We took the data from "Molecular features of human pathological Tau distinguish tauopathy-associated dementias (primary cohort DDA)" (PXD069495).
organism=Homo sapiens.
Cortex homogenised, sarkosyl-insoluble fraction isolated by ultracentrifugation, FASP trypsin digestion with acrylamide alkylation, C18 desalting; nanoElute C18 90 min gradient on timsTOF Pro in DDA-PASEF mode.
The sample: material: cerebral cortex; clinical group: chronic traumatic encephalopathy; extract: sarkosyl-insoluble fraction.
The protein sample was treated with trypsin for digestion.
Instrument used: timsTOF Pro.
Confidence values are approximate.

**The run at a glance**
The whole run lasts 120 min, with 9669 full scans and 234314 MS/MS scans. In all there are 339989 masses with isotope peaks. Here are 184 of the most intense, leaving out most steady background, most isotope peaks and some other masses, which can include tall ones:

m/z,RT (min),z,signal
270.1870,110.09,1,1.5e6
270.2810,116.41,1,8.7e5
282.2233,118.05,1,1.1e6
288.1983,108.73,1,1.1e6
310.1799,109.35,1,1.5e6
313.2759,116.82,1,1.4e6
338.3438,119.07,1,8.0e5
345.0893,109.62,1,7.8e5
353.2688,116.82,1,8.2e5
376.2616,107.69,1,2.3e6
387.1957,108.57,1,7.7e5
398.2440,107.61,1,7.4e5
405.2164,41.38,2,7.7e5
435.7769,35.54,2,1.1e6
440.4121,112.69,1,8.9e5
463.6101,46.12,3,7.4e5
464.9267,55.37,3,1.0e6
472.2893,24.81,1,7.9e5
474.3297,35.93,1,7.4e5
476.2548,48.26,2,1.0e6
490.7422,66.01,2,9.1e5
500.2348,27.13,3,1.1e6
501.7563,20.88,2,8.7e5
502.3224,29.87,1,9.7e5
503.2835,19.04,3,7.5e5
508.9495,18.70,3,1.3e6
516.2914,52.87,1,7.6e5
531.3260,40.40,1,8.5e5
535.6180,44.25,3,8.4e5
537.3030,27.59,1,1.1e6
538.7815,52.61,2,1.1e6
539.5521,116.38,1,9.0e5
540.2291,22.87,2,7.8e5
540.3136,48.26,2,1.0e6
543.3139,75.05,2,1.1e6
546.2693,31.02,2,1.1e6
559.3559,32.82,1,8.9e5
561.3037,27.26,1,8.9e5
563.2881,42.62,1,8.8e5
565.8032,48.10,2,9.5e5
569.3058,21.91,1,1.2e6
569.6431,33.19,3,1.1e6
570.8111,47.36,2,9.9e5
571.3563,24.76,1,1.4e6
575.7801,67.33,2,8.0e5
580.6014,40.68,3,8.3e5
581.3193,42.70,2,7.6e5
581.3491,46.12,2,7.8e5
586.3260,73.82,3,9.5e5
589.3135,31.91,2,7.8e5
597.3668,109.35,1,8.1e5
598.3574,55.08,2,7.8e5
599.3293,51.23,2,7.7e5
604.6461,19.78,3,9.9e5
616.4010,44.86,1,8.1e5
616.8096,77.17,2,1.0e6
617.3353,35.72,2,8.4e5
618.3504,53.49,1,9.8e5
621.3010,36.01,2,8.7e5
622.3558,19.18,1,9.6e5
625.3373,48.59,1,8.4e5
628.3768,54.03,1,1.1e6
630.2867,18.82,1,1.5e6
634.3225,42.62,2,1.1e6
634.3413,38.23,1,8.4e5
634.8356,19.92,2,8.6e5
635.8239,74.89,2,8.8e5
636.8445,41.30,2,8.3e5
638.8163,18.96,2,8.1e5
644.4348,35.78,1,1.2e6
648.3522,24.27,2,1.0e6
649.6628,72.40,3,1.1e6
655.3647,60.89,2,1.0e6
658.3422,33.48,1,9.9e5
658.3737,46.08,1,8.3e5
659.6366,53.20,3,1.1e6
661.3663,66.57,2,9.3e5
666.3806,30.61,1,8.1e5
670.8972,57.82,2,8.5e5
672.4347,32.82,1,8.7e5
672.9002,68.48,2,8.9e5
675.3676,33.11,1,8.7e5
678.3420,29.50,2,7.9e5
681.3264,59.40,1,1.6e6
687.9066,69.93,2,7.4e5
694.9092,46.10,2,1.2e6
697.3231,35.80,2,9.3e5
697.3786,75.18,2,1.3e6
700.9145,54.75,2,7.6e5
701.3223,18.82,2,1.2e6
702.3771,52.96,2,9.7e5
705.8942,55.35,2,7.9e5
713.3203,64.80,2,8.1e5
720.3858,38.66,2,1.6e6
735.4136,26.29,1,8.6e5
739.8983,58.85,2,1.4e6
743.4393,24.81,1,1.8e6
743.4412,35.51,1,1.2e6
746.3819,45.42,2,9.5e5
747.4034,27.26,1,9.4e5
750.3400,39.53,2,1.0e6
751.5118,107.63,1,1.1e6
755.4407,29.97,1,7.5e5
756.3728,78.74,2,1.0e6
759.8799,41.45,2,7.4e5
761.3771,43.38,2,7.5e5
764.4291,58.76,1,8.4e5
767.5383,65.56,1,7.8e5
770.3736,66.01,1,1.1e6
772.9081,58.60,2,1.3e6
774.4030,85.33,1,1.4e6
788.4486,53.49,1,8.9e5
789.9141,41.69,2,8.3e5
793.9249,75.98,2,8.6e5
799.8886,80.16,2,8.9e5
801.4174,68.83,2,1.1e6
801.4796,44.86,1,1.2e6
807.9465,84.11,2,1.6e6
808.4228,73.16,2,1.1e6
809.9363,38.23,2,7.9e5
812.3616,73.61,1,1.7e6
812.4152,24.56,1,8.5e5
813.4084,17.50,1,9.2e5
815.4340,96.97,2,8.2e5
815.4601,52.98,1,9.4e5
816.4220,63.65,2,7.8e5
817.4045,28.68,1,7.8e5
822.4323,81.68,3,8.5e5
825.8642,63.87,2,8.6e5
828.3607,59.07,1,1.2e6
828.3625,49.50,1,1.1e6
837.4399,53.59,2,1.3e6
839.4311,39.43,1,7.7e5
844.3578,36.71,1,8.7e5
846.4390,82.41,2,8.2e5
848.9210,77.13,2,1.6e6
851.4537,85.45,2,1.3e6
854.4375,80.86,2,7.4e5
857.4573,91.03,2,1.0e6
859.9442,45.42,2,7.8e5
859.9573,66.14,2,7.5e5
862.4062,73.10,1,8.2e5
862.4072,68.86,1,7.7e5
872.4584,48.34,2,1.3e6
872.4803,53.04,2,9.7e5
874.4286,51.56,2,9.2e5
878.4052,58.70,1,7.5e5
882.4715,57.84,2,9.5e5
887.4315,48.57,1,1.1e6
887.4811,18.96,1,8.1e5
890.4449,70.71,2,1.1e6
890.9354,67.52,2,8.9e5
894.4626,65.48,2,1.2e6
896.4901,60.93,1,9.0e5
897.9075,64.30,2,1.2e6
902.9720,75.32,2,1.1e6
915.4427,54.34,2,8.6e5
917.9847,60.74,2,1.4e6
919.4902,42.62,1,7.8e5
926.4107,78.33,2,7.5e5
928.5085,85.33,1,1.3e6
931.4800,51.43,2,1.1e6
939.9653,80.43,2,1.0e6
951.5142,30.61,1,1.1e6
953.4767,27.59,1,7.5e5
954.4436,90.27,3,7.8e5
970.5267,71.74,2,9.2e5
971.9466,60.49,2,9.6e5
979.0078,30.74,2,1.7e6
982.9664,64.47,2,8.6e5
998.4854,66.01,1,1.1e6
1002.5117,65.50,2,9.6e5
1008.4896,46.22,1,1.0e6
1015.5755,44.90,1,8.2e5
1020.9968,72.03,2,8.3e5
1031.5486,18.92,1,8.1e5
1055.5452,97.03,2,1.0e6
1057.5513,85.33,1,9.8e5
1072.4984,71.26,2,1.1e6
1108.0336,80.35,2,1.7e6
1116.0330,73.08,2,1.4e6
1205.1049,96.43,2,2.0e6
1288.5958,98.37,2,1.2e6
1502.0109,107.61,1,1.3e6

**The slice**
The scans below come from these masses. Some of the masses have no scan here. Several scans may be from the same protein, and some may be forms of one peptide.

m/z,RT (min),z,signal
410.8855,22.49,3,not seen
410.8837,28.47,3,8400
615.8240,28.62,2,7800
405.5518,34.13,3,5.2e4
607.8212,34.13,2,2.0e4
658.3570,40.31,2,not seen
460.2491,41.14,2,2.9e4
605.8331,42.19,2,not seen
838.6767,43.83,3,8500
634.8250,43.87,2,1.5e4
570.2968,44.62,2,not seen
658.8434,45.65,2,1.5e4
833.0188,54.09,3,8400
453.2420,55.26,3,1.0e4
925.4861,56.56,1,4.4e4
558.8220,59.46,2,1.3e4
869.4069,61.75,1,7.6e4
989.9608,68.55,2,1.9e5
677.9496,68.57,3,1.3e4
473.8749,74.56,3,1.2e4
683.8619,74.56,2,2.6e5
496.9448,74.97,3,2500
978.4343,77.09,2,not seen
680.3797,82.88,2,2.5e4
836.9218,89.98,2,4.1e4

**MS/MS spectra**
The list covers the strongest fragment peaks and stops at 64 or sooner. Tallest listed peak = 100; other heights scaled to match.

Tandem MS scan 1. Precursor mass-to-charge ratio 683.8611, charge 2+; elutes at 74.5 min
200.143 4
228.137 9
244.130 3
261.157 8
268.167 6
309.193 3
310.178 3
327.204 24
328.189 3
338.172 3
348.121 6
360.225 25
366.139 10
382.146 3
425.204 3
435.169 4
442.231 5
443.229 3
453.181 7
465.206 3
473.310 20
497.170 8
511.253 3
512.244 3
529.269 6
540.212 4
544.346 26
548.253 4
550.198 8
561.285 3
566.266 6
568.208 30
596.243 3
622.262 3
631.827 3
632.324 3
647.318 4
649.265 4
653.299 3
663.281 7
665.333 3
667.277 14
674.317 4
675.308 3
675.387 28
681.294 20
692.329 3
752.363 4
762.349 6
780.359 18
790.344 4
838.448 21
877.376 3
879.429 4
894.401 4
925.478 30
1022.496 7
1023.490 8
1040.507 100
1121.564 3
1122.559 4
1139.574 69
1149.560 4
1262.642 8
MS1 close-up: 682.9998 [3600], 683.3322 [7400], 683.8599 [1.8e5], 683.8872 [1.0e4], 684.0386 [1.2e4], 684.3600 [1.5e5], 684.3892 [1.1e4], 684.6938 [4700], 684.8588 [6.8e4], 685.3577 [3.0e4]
What it could be:
1) NLVDSYMAIVNK - 99%
Source protein: Dynamin-1 (DNM1, Q05193) (or a close relative)
Ions assigned:
200.143  a2
228.137  b2
244.130  y2-NH3
261.157  y2
309.193  b3-H2O
310.178  b3-NH3
327.204  b3
328.189  int. LVD
360.225  y3
382.146  int. SYM
425.204  b4-NH3
442.231  b4
453.181  int. SYMA
473.310  y4
497.170  int. DSYM
511.253  b5-H2O
512.244  b5-NH3
529.269  b5
544.346  y5
561.285  y10-H2O++
674.317  b6-H2O
675.308  b6-NH3
675.387  y6
692.329  b6
838.448  y7
877.376  b8-NH3
894.401  b8
925.478  y8
1022.496  y9-H2O
1023.490  y9-NH3
1040.507  y9
1121.564  y10-H2O
1122.559  y10-NH3
1139.574  y10

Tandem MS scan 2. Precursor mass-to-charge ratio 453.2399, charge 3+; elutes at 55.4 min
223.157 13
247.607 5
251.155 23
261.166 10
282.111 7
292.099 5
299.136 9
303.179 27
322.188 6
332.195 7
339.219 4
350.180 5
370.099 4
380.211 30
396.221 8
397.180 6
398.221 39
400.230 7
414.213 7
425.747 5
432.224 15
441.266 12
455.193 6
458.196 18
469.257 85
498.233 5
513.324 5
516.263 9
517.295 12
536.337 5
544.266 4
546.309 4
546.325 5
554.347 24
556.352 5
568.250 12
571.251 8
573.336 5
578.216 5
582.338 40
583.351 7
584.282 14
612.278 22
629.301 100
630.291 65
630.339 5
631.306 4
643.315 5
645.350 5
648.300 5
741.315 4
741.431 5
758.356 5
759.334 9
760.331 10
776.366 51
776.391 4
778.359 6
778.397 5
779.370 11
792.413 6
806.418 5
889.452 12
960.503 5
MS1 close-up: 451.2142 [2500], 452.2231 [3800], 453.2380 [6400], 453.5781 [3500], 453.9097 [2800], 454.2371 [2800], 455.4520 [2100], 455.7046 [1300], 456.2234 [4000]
What it could be:
1) HIFALFNT(-h2o)EQR - 80%
2) HIFALFNTE(-h2o)QR - 5%
The doubt is over which residue is modified.
Source protein: Dynamin-1 (DNM1, Q05193) (or a close relative)
Ions assigned (top candidate):
223.157  a2
251.155  b2
303.179  y2
380.211  b3-H2O
398.221  b3
414.213  y3-H2O
432.224  y3
441.266  a4
455.193  int. NT(-h2o)EQ
469.257  b4
498.233  y4-NH3
554.347  a5
582.338  b5
612.278  y5-NH3
629.301  y5
758.356  y6-H2O
759.334  y6-NH3
776.366  y6
889.452  y7
960.503  y8

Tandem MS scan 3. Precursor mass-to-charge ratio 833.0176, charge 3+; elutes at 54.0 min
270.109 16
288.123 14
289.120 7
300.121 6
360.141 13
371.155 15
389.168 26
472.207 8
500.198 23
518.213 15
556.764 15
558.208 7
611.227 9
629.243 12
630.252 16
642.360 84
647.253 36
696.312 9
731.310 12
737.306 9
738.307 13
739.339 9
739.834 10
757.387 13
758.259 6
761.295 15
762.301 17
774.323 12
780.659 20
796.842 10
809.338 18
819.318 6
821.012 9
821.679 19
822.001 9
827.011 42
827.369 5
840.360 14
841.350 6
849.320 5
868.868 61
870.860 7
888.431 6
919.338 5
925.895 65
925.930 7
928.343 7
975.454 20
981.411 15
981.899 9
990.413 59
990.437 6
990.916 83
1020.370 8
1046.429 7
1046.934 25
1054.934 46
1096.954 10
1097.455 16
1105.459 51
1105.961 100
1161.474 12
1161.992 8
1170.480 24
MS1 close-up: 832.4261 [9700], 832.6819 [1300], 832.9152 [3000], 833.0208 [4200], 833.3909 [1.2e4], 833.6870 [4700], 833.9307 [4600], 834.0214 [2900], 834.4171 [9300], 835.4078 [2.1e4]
What it could be:
1) ASETEENGSDSFMHSMDPQLER - 99%
Source protein: Dynamin-1 (DNM1, Q05193)
Ions assigned:
270.109  b3-H2O
288.123  b3
360.141  int. ETE
371.155  b4-H2O
389.168  b4
500.198  b5-H2O
518.213  b5
556.764  y9++
629.243  b6-H2O
642.360  y5
647.253  b6
737.306  y19+++
739.339  y12++
739.834  y12++ isotope
757.387  y6
761.295  b7
796.842  y13++
809.338  y21+++
827.011  p-H2O+++
840.360  y14++
868.868  y15++
888.431  y7
919.338  b17-H2O++
925.895  y16++
928.343  b17++
975.454  y8
981.411  y17-H2O++
981.899  y17-NH3++
990.413  y17++
990.916  y17++ isotope
1020.370  b10
1046.429  y18-NH3++
1054.934  y18++
1096.954  y19-NH3++
1097.455  b20++
1105.459  y19++
1105.961  y19++ isotope
1161.474  y20-NH3++

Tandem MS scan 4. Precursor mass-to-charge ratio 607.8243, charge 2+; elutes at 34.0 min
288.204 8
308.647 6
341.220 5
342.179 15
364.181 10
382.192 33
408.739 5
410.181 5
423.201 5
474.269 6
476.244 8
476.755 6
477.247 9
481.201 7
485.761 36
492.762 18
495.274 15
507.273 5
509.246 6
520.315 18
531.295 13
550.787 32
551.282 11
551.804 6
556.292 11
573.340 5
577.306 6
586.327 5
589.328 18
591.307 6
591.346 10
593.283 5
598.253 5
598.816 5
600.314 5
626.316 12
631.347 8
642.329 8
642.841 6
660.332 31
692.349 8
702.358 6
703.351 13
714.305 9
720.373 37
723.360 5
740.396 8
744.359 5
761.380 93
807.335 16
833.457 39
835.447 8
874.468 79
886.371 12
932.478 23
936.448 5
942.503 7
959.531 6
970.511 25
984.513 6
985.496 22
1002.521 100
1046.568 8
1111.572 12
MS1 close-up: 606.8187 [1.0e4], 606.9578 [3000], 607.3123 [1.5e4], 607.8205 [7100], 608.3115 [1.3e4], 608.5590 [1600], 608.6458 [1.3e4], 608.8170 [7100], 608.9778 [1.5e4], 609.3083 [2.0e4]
What it could be:
1) IMHLMINNTK - 99%
Source protein: Dynamin-1 (DNM1, Q05193) (or a close relative)
Ions assigned:
342.179  int. INN
364.181  b3-H2O
382.192  b3
476.244  y4
476.755  y8-H2O++
477.247  y8-NH3++
485.761  y8++
495.274  b4
551.282  y9++
589.328  y5
598.816  p-H2O++
626.316  b5
702.358  y6-H2O
703.351  y6-NH3
720.373  y6
833.457  y7
970.511  y8

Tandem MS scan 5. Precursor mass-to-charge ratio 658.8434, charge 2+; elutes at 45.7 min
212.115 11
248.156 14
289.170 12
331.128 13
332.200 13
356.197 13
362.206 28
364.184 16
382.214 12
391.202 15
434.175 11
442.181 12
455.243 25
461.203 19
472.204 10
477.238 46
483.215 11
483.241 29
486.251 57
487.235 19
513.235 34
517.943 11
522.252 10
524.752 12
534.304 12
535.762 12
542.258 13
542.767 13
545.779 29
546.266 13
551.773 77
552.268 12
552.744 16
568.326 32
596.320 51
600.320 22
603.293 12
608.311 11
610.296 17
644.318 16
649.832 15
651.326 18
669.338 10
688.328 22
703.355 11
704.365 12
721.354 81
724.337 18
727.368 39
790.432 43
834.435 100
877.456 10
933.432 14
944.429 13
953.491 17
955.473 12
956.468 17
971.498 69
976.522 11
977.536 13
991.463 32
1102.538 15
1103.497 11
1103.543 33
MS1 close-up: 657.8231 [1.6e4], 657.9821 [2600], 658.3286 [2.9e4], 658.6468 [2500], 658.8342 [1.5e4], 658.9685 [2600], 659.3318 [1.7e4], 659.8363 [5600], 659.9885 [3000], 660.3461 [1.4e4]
What it could be:
1) TIMHLMIN(deam)NTK - 98%
Source protein: Dynamin-1 (DNM1, Q05193) (or a close relative)
Ions assigned:
248.156  y2
362.206  y3
364.184  b6++
455.243  a4
477.238  y4
483.241  b4
486.251  y8++
513.235  int. MHLM
542.767  y9-H2O++
551.773  y9++
568.326  a5
596.320  b5
608.311  y10++
649.832  p-H2O++
703.355  y6-H2O
721.354  y6
727.368  b6
834.435  y7
953.491  y8-H2O
955.473  b8
971.498  y8
1102.538  y9

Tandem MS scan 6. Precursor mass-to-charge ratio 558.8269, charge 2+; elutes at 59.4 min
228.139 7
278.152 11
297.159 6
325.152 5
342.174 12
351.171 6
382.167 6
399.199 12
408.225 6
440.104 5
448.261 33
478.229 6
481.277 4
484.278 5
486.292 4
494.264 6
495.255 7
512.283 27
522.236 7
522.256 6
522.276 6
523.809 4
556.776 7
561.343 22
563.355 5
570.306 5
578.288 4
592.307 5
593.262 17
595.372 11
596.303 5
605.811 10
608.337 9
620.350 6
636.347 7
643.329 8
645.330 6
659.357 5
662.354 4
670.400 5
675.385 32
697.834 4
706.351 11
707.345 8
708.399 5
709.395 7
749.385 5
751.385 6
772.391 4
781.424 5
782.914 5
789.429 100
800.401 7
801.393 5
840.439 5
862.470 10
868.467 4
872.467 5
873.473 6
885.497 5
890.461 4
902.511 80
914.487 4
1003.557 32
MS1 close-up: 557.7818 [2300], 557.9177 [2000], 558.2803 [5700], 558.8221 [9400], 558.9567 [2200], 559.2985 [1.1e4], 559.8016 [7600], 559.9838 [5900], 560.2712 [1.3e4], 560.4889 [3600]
What it could be:
1) LTINNIGIMK - 99%
Source protein: Dynamin-1 (DNM1, Q05193)
Ions assigned:
278.152  y2
342.174  int. INN
399.199  int. NNIG
448.261  y4
561.343  y5
675.385  y6
708.399  b7-H2O
789.429  y7
902.511  y8
1003.557  y9

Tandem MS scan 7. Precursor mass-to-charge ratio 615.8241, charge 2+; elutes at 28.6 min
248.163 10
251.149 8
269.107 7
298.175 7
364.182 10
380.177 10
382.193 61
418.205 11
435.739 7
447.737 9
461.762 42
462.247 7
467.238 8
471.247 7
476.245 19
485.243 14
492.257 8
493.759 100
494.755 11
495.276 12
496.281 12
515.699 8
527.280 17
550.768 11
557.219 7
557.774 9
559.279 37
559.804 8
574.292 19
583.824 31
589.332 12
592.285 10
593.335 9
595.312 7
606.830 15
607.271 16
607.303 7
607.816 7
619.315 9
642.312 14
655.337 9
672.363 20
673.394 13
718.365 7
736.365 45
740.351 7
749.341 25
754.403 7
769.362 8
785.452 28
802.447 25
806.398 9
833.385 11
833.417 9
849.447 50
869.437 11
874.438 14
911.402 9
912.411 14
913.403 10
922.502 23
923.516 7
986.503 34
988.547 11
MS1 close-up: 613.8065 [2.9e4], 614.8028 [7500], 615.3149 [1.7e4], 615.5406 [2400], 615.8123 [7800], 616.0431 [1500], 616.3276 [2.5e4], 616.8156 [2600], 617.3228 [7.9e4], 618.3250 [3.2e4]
Relative to scan 4, this peptide measures about 16.00 Da heavier. The peaks in common include that scan's b3, b4, y4 and y5. Shifted by that mass, divided by the ion's charge: that scan's b5 to 642.312, y6 to 736.365, y7 to 849.447, y8 to 986.503, y8++ to 493.759.
What it could be:
1) IMHLM(ox)INNTK - 99%
Source protein: Dynamin-1 (DNM1, Q05193) (or a close relative)
Ions assigned:
248.163  y2
251.149  int. HL
269.107  int. MH
364.182  b3-H2O
382.193  b3
461.762  y8-CH4SO++
476.245  y4
485.243  y8-NH3++
493.759  y8++
495.276  b4
527.280  y9-CH4SO++
550.768  y9-NH3++
559.279  y9++
583.824  p-CH4SO++
589.332  y5
607.303  p-NH3++
642.312  b5
718.365  y6-H2O
736.365  y6
785.452  y7-CH4SO
849.447  y7
869.437  b7
986.503  y8

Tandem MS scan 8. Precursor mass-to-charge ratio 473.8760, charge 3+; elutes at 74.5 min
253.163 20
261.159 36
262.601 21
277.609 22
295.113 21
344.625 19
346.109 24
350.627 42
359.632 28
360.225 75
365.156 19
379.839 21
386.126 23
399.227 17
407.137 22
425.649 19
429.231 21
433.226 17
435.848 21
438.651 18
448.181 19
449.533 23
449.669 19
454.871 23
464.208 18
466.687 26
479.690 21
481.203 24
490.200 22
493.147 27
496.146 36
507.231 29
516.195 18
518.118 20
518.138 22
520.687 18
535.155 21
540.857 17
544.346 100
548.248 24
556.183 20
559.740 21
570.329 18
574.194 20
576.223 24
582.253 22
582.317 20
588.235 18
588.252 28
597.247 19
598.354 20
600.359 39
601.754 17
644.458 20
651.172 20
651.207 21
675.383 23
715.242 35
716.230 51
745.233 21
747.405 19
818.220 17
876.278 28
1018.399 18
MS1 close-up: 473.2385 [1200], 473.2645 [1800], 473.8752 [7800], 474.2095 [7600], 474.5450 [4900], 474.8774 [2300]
What it could be:
1) NLVDSYMAIVNK and an iron(III) ion in place of three protons (+52.911 Da), position not fixed by the fragments - 30%
Source protein: Dynamin-1 (DNM1, Q05193) (or a close relative), if the peptide is right
Ions assigned:
261.159  y2
360.225  y3
544.346  y5
588.235  y10-NH3++
675.383  y6
745.233  b6
876.278  b7

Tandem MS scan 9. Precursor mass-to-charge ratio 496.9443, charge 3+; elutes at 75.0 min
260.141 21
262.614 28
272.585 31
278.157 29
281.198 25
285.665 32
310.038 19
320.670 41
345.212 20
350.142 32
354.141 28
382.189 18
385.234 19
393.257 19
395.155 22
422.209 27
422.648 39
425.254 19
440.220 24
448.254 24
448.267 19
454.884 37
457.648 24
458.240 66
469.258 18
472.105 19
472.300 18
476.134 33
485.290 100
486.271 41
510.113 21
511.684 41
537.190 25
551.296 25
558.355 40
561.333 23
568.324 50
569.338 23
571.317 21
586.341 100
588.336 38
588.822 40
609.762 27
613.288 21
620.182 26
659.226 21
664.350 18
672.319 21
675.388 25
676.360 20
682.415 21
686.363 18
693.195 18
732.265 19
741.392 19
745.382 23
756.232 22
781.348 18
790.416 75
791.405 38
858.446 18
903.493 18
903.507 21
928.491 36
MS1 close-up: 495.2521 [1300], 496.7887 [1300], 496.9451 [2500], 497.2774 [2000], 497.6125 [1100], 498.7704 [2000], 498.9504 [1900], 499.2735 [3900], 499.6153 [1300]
Against scan 6, this peptide measures about 372.17 Da heavier. Shared peaks include that scan's y2, y4, y5 and y6.
What it could be:
1) KGWLTIN(deam)NIGIMK - 85%
2) KGWLTINN(deam)IGIMK - 15%
The doubt is over which residue is modified.
Source protein: Dynamin-1 (DNM1, Q05193)
Ions assigned (top candidate):
260.141  y2-H2O
278.157  y2
448.254  y4
458.240  int. GWLT
485.290  b4
561.333  y5
568.324  b5-H2O
586.341  b5
675.388  y6
790.416  y7
903.493  y8
928.491  b8

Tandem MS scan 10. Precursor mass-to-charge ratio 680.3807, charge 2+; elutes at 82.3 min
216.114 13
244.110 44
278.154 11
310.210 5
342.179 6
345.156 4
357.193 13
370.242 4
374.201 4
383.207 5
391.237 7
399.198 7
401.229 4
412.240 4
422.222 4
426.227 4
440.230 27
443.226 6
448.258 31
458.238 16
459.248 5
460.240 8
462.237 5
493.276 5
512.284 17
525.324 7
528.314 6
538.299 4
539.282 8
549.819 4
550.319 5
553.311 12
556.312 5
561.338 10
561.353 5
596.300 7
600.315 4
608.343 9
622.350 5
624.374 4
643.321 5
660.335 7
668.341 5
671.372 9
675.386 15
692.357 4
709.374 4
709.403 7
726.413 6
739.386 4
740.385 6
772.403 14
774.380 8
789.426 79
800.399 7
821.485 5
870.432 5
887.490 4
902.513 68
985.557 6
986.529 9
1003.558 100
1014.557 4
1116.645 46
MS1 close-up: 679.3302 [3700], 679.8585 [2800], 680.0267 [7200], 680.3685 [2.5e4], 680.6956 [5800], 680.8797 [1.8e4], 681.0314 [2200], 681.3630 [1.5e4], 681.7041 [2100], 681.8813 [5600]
Against scan 6, this peptide measures about 243.11 Da heavier. The peaks in common include scan 6's y2, y4, y5, y6, y7, y8 and y9.
What it could be:
1) GWLTINNIGIMK - 99%
Source protein: Dynamin-1 (DNM1, Q05193)
Ions assigned:
216.114  a2
244.110  b2
278.154  y2
342.179  int. INN
357.193  b3
391.237  y3
399.198  int. NNIG
440.230  b4-H2O
443.226  int. TINN
448.258  y4
458.238  b4
493.276  y9-H2O++
549.819  y10-H2O++
550.319  y10-NH3++
553.311  b5-H2O
561.338  y5
668.341  b6-NH3
671.372  p-H2O++
675.386  y6
772.403  y7-NH3
789.426  y7
902.513  y8
985.557  y9-H2O
986.529  y9-NH3
1003.558  y9
1116.645  y10

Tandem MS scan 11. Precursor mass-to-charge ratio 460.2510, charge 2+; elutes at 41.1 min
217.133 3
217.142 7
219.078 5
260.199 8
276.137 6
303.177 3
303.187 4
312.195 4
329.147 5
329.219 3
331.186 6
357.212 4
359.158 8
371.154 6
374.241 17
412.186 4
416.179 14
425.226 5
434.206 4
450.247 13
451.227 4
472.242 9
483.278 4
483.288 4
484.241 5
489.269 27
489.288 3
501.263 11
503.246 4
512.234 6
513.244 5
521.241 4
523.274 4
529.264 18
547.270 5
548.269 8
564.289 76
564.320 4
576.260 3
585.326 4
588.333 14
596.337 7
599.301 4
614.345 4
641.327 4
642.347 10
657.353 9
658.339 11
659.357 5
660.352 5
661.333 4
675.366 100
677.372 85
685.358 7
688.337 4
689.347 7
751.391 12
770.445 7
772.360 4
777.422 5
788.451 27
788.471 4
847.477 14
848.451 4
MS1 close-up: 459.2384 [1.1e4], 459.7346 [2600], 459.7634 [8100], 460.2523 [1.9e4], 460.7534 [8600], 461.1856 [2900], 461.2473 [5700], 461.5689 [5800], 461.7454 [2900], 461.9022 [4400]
What it could be:
1) MLSVDNLK - 99%
Source protein: Dynamin-1 (DNM1, Q05193)
Ions assigned:
217.133  a2
260.199  y2
329.147  int. VDN
357.212  y3-NH3
374.241  y3
416.179  int. SVDN
472.242  y4-NH3
489.269  y4
588.333  y5
657.353  y6-H2O
658.339  y6-NH3
675.366  y6
770.445  y7-H2O
788.451  y7

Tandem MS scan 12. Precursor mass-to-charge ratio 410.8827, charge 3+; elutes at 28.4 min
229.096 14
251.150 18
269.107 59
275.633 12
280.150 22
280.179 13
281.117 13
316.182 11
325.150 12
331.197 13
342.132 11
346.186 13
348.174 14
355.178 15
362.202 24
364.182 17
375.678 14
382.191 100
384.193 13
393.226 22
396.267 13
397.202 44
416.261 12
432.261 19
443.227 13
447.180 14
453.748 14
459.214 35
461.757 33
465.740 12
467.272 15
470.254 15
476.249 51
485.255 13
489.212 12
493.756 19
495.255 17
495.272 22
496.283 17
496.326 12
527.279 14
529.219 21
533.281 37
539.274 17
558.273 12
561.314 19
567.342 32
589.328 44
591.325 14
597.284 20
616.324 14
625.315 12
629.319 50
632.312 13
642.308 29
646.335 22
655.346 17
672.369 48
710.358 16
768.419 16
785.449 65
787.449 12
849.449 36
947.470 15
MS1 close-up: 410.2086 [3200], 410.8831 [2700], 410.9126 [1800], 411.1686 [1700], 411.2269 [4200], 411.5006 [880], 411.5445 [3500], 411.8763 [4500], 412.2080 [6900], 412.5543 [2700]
Same neutral mass as scan 7, in a different charge state and at about the same time. The peaks in common include scan 7's b3, b4, b5, y4, y5, y7 and y8++.
What it could be:
1) IMHLM(ox)INNTK - 99%
Source protein: Dynamin-1 (DNM1, Q05193) (or a close relative)
Ions assigned:
362.202  y3
364.182  b3-H2O
382.191  b3
459.214  y4-NH3
461.757  y8-CH4SO++
476.249  y4
489.212  int. M(ox)INN
493.756  y8++
495.272  b4
589.328  y5
642.308  b5
672.369  y6-CH4SO
785.449  y7-CH4SO
849.449  y7

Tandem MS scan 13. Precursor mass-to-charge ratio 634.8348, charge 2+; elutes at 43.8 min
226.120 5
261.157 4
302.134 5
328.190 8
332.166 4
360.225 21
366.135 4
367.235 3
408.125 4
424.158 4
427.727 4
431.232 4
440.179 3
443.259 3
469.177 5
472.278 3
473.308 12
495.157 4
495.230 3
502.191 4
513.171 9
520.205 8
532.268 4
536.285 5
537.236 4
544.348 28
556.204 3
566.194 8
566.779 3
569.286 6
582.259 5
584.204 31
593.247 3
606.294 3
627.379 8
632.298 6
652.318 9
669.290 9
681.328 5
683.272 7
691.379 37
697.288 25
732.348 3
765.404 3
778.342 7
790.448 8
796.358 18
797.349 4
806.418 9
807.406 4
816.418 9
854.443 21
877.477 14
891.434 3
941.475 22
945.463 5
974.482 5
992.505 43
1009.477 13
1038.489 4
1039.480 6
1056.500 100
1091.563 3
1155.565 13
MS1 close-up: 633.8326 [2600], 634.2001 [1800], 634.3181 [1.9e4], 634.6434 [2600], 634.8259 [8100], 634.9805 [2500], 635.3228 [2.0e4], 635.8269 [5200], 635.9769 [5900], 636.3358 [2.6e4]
Against scan 1, the neutral mass is about 98.05 Da lighter. Recurring here: scan 1's y2, y3, y4 and y5. Moved by the same mass: that scan's b8 to 796.358 (b7 here).
What it could be:
1) LVDSYM(ox)AIVNK - 99%
Source protein: Dynamin-1 (DNM1, Q05193) (or a close relative)
Ions assigned:
261.157  y2
302.134  int. VDS
328.190  b3
332.166  int. M(ox)AI
360.225  y3
427.727  y7++
431.232  int. M(ox)AIV
469.177  int. SYM(ox)A
473.308  y4
495.230  int. YM(ox)AI
544.348  y5
569.286  y10-H2O++
627.379  y6-CH4SO
691.379  y6
778.342  b7-H2O
790.448  y7-CH4SO
796.358  b7
854.443  y7
877.477  y8-CH4SO
891.434  b8-H2O
941.475  y8
992.505  y9-CH4SO
1038.489  y9-H2O
1039.480  y9-NH3
1056.500  y9
1155.565  y10

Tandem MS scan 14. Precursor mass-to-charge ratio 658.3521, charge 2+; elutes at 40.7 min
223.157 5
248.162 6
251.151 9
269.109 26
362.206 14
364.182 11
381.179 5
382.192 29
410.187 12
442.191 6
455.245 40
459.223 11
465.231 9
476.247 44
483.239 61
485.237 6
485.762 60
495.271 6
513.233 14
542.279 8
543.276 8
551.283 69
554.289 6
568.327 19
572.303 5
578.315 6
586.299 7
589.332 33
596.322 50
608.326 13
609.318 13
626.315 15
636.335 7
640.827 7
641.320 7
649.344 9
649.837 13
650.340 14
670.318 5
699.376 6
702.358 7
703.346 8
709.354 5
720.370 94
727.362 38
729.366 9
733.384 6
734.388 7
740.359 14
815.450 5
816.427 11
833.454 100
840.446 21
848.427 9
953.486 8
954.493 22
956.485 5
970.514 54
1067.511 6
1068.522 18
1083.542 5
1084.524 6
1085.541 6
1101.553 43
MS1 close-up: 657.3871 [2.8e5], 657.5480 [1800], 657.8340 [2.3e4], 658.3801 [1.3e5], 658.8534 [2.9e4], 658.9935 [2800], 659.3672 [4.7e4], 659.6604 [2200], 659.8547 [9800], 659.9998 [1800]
Against scan 5, the neutral mass is about 0.98 Da lighter. Recurring here: scan 5's b4, b5, b6, b6++, y2 and y3. Moved by the same mass: scan 5's b8 to 954.493, y4 to 476.247, y6 to 720.370, y7 to 833.454, y8 to 970.514.
What it could be:
1) TIMHLMINNTK - 99%
Source protein: Dynamin-1 (DNM1, Q05193) (or a close relative)
Ions assigned:
223.157  int. HL-CO
248.162  y2
251.151  int. HL
362.206  y3
364.182  b6++
382.192  int. IMH
455.245  a4
459.223  y4-NH3
465.231  b4-H2O
476.247  y4
483.239  b4
485.762  y8++
495.271  int. IMHL
513.233  int. MHLM
542.279  y9-H2O++
551.283  y9++
568.327  a5
572.303  y5-NH3
578.315  b5-H2O
589.332  y5
596.322  b5
649.344  p-H2O++
649.837  p-NH3++
650.340  p-NH3++ isotope
702.358  y6-H2O
703.346  y6-NH3
709.354  b6-H2O
720.370  y6
727.362  b6
815.450  y7-H2O
816.427  y7-NH3
833.454  y7
840.446  b7
953.486  y8-NH3
954.493  b8
970.514  y8
1068.522  b9
1083.542  y9-H2O
1084.524  y9-NH3
1101.553  y9

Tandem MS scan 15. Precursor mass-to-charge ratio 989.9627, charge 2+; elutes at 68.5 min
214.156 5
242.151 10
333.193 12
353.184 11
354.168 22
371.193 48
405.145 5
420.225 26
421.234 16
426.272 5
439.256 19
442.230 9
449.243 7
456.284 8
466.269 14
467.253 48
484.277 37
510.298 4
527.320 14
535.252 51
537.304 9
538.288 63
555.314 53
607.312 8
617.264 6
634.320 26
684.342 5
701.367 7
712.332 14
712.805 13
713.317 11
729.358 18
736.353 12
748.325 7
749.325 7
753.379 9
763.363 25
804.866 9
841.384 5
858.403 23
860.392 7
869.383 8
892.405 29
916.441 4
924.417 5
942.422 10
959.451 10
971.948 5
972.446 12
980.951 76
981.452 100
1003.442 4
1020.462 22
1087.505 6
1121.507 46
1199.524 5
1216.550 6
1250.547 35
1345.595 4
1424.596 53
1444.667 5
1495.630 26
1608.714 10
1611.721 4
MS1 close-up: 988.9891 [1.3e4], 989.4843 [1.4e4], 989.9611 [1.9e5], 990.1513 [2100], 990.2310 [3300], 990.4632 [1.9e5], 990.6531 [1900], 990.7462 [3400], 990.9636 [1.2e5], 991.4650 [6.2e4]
What it could be:
1) QLELAC(pam)ETQEEVDSWK - 99%
Source protein: Dynamin-1 (DNM1, Q05193)
Ions assigned:
214.156  a2
242.151  b2
333.193  y2
353.184  b3-H2O
354.168  b3-NH3
371.193  b3
405.145  int. C(pam)ET
420.225  y3
456.284  a4
466.269  b4-H2O
467.253  b4-NH3
484.277  b4
527.320  a5
535.252  y4
537.304  b5-H2O
538.288  b5-NH3
555.314  b5
617.264  y10-NH3++
634.320  y5
701.367  a6
712.332  b6-NH3
712.805  y11++
729.358  b6
748.325  y12++
763.363  y6
804.866  y13++
841.384  b7-NH3
858.403  b7
869.383  y14++
892.405  y7
942.422  b8-NH3
959.451  b8
980.951  p-H2O++
981.452  p-NH3++
1003.442  y8-NH3
1020.462  y8
1087.505  b9
1121.507  y9
1199.524  b10-NH3
1216.550  b10
1250.547  y10
1345.595  b11
1424.596  y11
1444.667  b12
1495.630  y12
1608.714  y13

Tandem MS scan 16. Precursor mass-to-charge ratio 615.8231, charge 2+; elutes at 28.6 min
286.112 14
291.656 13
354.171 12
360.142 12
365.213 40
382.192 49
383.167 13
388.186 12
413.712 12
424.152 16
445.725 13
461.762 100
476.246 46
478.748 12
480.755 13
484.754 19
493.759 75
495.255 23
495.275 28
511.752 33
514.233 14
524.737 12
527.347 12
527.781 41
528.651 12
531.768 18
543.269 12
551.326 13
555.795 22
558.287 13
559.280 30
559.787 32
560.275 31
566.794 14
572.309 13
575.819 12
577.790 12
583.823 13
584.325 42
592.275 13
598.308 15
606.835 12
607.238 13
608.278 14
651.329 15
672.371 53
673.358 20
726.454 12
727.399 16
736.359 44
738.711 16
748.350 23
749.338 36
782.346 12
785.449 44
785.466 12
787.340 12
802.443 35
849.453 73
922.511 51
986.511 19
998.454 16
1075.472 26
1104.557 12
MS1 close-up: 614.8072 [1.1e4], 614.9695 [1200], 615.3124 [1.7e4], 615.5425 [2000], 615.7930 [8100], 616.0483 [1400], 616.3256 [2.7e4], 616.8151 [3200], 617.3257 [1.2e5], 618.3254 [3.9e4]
The same precursor as scan 7 and at about the same time. Shared peaks include that scan's b3, b4, y4, y7, y8, y8++ and y9++.
What it could be:
1) IMHLM(ox)INNTK - 99%
Source protein: Dynamin-1 (DNM1, Q05193) (or a close relative)
Ions assigned:
382.192  b3
461.762  y8-CH4SO++
476.246  y4
484.754  y8-H2O++
493.759  y8++
495.275  b4
559.280  y9++
559.787  y9++ isotope
572.309  y5-NH3
583.823  p-CH4SO++
672.371  y6-CH4SO
785.449  y7-CH4SO
849.453  y7
922.511  y8-CH4SO
986.511  y8

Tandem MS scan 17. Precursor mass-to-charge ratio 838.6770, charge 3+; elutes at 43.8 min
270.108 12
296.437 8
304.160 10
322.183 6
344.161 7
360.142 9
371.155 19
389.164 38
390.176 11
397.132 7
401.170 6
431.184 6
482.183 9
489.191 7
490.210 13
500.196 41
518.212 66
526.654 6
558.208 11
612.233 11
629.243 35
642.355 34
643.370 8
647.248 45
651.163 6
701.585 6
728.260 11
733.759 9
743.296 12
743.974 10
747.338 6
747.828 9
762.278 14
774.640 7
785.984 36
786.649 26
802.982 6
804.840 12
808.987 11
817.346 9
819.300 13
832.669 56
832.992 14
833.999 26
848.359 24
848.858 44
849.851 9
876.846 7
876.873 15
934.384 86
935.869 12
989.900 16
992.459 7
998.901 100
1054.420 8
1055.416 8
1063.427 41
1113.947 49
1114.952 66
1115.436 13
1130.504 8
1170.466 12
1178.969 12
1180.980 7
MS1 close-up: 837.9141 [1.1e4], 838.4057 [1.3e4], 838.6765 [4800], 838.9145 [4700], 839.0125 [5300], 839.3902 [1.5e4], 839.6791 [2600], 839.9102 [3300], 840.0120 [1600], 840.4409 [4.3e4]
What it could be:
1) ASETEEN(deam)GSDSFMHSM(ox)DPQLER - 50%
2) ASETEEN(deam)GSDSFM(ox)HSMDPQLER - 50%
The doubt is over which residue is modified.
Source protein: Dynamin-1 (DNM1, Q05193)
Ions assigned (top candidate):
270.108  b3-H2O
304.160  y2
360.142  int. ETE
371.155  b4-H2O
389.164  b4
500.196  b5-H2O
518.212  b5
629.243  b6-H2O
642.355  y5
647.248  b6
747.338  y12++
762.278  b7
785.984  y20+++
804.840  y13++
819.300  b8
832.669  p-H2O+++
832.992  p-NH3+++
848.359  y14++
848.858  y14++ isotope
876.873  y15++
934.384  y16++
989.900  y17-H2O++
998.901  y17++
1054.420  y18-H2O++
1063.427  y18++
1113.947  y19++
1170.466  b21++

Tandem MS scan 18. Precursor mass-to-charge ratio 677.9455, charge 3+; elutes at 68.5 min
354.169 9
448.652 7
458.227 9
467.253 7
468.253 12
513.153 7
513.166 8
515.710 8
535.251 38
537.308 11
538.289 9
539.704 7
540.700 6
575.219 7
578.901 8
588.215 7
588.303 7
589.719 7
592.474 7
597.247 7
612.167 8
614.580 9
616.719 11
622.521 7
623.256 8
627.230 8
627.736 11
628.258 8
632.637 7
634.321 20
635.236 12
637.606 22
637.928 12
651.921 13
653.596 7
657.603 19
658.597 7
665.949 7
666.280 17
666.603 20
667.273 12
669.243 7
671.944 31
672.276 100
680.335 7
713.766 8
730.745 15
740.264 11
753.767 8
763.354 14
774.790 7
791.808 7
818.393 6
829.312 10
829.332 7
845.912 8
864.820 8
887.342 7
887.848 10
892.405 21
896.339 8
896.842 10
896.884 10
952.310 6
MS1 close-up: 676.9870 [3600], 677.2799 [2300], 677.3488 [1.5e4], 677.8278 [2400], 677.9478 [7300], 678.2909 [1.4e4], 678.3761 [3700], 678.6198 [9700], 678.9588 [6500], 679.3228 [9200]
What it could be:
1) QLELAC(pam)ETQEEVDSWK with an iron(III) ion in place of three protons (+52.911 Da) (unlocalised) - 40%
Source protein: Dynamin-1 (DNM1, Q05193), if the peptide is right
Ions assigned:
354.169  b3-NH3
467.253  b4-NH3
535.251  y4
537.308  b5-H2O
538.289  b5-NH3
634.321  y5
671.944  p-H2O+++
672.276  p-NH3+++
730.745  y11-NH3++
892.405  y7

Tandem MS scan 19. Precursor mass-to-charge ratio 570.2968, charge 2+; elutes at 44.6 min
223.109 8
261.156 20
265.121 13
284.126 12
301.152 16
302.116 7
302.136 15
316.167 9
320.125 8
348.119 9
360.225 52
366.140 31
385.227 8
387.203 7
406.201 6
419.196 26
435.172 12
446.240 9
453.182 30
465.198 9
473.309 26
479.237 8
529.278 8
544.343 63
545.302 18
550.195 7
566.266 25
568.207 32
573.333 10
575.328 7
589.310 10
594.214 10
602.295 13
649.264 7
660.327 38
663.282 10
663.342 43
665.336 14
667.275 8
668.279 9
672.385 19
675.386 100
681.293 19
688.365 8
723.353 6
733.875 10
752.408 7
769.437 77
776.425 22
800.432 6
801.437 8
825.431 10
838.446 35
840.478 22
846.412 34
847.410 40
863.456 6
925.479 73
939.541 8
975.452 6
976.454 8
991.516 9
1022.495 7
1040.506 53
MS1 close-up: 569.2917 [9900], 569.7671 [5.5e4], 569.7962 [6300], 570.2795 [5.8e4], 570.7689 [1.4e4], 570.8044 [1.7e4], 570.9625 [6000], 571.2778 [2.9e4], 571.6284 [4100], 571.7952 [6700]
Against scan 1, the neutral mass is about 227.13 Da lighter. Shared peaks include that scan's y2, y3, y4, y5, y6, y7, y8 and y9. Shifted by that mass: that scan's b5 to 302.136 (b3 here), b6 to 465.198 (b4 here), b8 to 667.275 (b6 here).
What it could be:
1) VDSYMAIVNK - 99%
Source protein: Dynamin-1 (DNM1, Q05193) (or a close relative)
Ions assigned:
261.156  y2
284.126  b3-H2O
302.136  b3
316.167  int. MAI
360.225  y3
453.182  int. SYMA
465.198  b4
473.309  y4
544.343  y5
649.264  b6-H2O
667.275  b6
675.386  y6
838.446  y7
925.479  y8
975.452  b9-H2O
976.454  b9-NH3
1022.495  y9-H2O
1040.506  y9

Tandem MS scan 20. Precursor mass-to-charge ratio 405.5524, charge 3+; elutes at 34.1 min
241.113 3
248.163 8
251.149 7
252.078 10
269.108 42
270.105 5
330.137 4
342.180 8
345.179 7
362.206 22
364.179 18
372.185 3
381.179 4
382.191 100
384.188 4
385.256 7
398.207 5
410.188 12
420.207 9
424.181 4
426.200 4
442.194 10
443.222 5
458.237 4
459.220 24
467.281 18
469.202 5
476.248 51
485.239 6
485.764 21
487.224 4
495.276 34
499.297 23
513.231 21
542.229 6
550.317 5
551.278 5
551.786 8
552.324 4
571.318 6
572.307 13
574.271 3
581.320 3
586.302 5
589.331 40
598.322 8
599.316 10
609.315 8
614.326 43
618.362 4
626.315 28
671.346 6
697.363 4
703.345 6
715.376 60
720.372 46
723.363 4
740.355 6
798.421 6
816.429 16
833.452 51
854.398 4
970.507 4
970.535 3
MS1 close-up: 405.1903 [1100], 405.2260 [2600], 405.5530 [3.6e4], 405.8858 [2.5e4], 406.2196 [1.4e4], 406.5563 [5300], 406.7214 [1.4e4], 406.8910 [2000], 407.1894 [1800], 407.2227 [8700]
The same neutral mass as scan 4, in a different charge state and at about the same time. The peaks in common include scan 4's b5, y4, y5, y6, y7, y8, y8++ and y9++.
What it could be:
1) IMHLMINNTK - 99%
Source protein: Dynamin-1 (DNM1, Q05193) (or a close relative)
Ions assigned:
241.113  int. MH-CO
248.163  y2
251.149  int. HL
269.108  int. MH
342.180  int. INN
345.179  y3-NH3
362.206  y3
364.179  b3-H2O
382.191  b3
443.222  int. INNT
458.237  y4-H2O
459.220  y4-NH3
467.281  a4
476.248  y4
485.764  y8++
495.276  b4
513.231  int. MHLM
551.278  y9++
571.318  y5-H2O
572.307  y5-NH3
589.331  y5
598.322  a5
626.315  b5
703.345  y6-NH3
720.372  y6
816.429  y7-NH3
833.452  y7
970.507  y8

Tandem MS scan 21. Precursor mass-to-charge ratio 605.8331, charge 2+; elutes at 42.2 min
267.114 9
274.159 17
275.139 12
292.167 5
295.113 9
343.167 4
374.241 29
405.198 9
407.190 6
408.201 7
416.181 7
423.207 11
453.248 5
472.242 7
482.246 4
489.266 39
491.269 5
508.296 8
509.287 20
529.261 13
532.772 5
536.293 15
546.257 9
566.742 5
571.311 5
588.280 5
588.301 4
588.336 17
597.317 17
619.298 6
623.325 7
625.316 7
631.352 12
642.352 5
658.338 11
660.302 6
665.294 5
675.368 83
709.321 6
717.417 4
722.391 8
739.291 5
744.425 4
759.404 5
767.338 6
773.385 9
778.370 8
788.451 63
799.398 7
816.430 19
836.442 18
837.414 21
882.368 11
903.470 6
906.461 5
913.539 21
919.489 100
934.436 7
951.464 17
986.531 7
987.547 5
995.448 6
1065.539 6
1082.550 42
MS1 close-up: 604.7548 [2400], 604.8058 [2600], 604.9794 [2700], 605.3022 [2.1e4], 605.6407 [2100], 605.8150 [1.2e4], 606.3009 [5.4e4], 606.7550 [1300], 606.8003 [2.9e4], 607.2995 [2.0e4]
Against scan 11, this peptide measures about 291.16 Da heavier. Shared peaks include scan 11's y3, y4, y5, y6 and y7.
What it could be:
1) KYMLSVDNLK - 99%
Source protein: Dynamin-1 (DNM1, Q05193)
Ions assigned:
267.114  int. YM-CO
274.159  b2-H2O
275.139  b2-NH3
292.167  b2
295.113  int. YM
374.241  y3
405.198  b3-H2O
416.181  int. SVDN
423.207  b3
472.242  y4-NH3
489.266  y4
508.296  a4
532.772  b9++
536.293  b4
571.311  y5-NH3
588.336  y5
597.317  p-NH3++
623.325  b5
658.338  y6-NH3
675.368  y6
722.391  b6
788.451  y7
837.414  b7
919.489  y8
934.436  b8-NH3
951.464  b8
1065.539  y9-NH3
1082.550  y9

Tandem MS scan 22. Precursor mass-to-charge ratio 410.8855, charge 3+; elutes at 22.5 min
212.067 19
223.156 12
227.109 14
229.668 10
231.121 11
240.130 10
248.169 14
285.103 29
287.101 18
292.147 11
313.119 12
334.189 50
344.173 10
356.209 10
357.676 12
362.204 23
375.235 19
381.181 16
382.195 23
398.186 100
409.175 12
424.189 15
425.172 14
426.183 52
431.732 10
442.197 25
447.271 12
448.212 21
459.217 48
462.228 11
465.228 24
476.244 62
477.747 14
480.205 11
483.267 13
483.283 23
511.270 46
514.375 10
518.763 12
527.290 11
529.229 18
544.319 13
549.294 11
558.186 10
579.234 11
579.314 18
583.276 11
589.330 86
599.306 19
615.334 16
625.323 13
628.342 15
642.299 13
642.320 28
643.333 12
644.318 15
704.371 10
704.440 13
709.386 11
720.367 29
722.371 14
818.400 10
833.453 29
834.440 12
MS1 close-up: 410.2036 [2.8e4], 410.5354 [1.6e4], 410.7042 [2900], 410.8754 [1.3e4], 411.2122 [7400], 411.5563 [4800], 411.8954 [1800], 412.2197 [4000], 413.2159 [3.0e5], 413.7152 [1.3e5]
Same precursor as scan 12, but 6 min earlier. A modification may sit on another residue here, which would move the fragments between the two sites. Recurring here: scan 12's y3, y4 and y5.
What it could be:
1) IM(ox)HLMINNTK - 95%
Source protein: Dynamin-1 (DNM1, Q05193) (or a close relative)
Ions assigned:
334.189  b3-CH4SO
362.204  y3
398.186  b3
447.271  b4-CH4SO
459.217  y4-NH3
476.244  y4
511.270  b4
529.229  int. M(ox)HLM
589.330  y5
720.367  y6
833.453  y7

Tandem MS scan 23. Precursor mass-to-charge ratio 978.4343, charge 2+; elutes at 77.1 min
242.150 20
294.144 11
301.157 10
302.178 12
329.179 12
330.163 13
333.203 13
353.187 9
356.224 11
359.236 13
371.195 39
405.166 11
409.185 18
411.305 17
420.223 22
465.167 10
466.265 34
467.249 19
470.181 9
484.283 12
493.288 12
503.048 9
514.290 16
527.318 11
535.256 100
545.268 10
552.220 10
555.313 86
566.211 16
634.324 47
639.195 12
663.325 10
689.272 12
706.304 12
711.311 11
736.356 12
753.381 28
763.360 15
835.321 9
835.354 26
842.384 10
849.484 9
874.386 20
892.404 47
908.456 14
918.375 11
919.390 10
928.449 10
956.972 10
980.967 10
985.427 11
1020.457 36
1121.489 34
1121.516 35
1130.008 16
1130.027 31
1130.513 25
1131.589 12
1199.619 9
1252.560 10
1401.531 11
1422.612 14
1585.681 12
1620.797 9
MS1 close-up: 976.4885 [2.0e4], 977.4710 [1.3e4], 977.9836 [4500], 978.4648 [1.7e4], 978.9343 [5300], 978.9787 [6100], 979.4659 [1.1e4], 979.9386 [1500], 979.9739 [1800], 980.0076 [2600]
Compared with scan 15, the neutral mass is about 23.06 Da lighter. Recurring here: that scan's b5, y3, y4, y5, y6, y7, y8 and y9. Moved by the same mass: scan 15's b6 to 706.304, b7 to 835.354, y11 to 1401.531, y13 to 1585.681.
What it could be:
1) QLELAC(triox)ETQEEVDSWK - 90%
Source protein: Dynamin-1 (DNM1, Q05193)
Ions assigned:
242.150  b2
353.187  b3-H2O
371.195  b3
420.223  y3
465.167  int. ELAC(triox)
466.265  b4-H2O
467.249  b4-NH3
484.283  b4
527.318  a5
535.256  y4
555.313  b5
634.324  y5
689.272  b6-NH3
706.304  b6
763.360  y6
835.354  b7
874.386  y7-H2O
892.404  y7
918.375  b8-H2O
1020.457  y8
1121.516  y9
1401.531  y11
1585.681  y13

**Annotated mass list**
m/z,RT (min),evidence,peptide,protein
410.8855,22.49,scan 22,IM(ox)HLMINNTK,DNM1 (or a close relative)
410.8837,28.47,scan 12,IMHLM(ox)INNTK,DNM1 (or a close relative)
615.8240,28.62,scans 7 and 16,IMHLM(ox)INNTK,DNM1 (or a close relative)
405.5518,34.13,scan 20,IMHLMINNTK,DNM1 (or a close relative)
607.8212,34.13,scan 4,IMHLMINNTK,DNM1 (or a close relative)
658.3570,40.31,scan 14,TIMHLMINNTK,DNM1 (or a close relative)
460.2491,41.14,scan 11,MLSVDNLK,DNM1
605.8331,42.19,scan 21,KYMLSVDNLK,DNM1
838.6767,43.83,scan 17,ASETEEN(deam)GSDSFMHSM(ox)DPQLER (site uncertain),DNM1
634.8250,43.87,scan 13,LVDSYM(ox)AIVNK,DNM1 (or a close relative)
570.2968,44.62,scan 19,VDSYMAIVNK,DNM1 (or a close relative)
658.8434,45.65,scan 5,TIMHLMIN(deam)NTK,DNM1 (or a close relative)
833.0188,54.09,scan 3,ASETEENGSDSFMHSMDPQLER,DNM1
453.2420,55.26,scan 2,HIFALFNT(-h2o)EQR (site uncertain),DNM1 (or a close relative)
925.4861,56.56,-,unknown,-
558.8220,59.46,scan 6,LTINNIGIMK,DNM1
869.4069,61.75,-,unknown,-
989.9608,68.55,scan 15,QLELAC(pam)ETQEEVDSWK,DNM1
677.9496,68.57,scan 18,"QLELAC(pam)ETQEEVDSWK plus an iron(III) ion in place of three protons (+52.911 Da), site not determined (only a guess)","DNM1, if the peptide is right"
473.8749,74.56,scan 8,NLVDSYMAIVNK + an iron(III) ion in place of three protons (+52.911 Da) (site open) (only a guess),"DNM1 (or a close relative), if the peptide is right"
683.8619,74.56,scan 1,NLVDSYMAIVNK,DNM1 (or a close relative)
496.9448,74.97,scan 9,KGWLTIN(deam)NIGIMK (site uncertain),DNM1
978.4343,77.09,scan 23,QLELAC(triox)ETQEEVDSWK,DNM1
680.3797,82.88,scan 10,GWLTINNIGIMK,DNM1
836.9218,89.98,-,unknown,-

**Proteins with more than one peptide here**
- Scans 1, 2, 3, 4, 5, 6, 7, 9, 10, 11, 12, 13, 14, 15, 16, 17, 19, 20, 21, 22 and 23: 13 peptides of Dynamin-1 (DNM1, Q05193). These scans cover residues 523-535, 562-571, 584-594, 602-617, 636-657, 664-675 and 684-694 of its 864 residues. 6 of the peptides could also come from a close relative. Scans 8 and 18 may belong here too.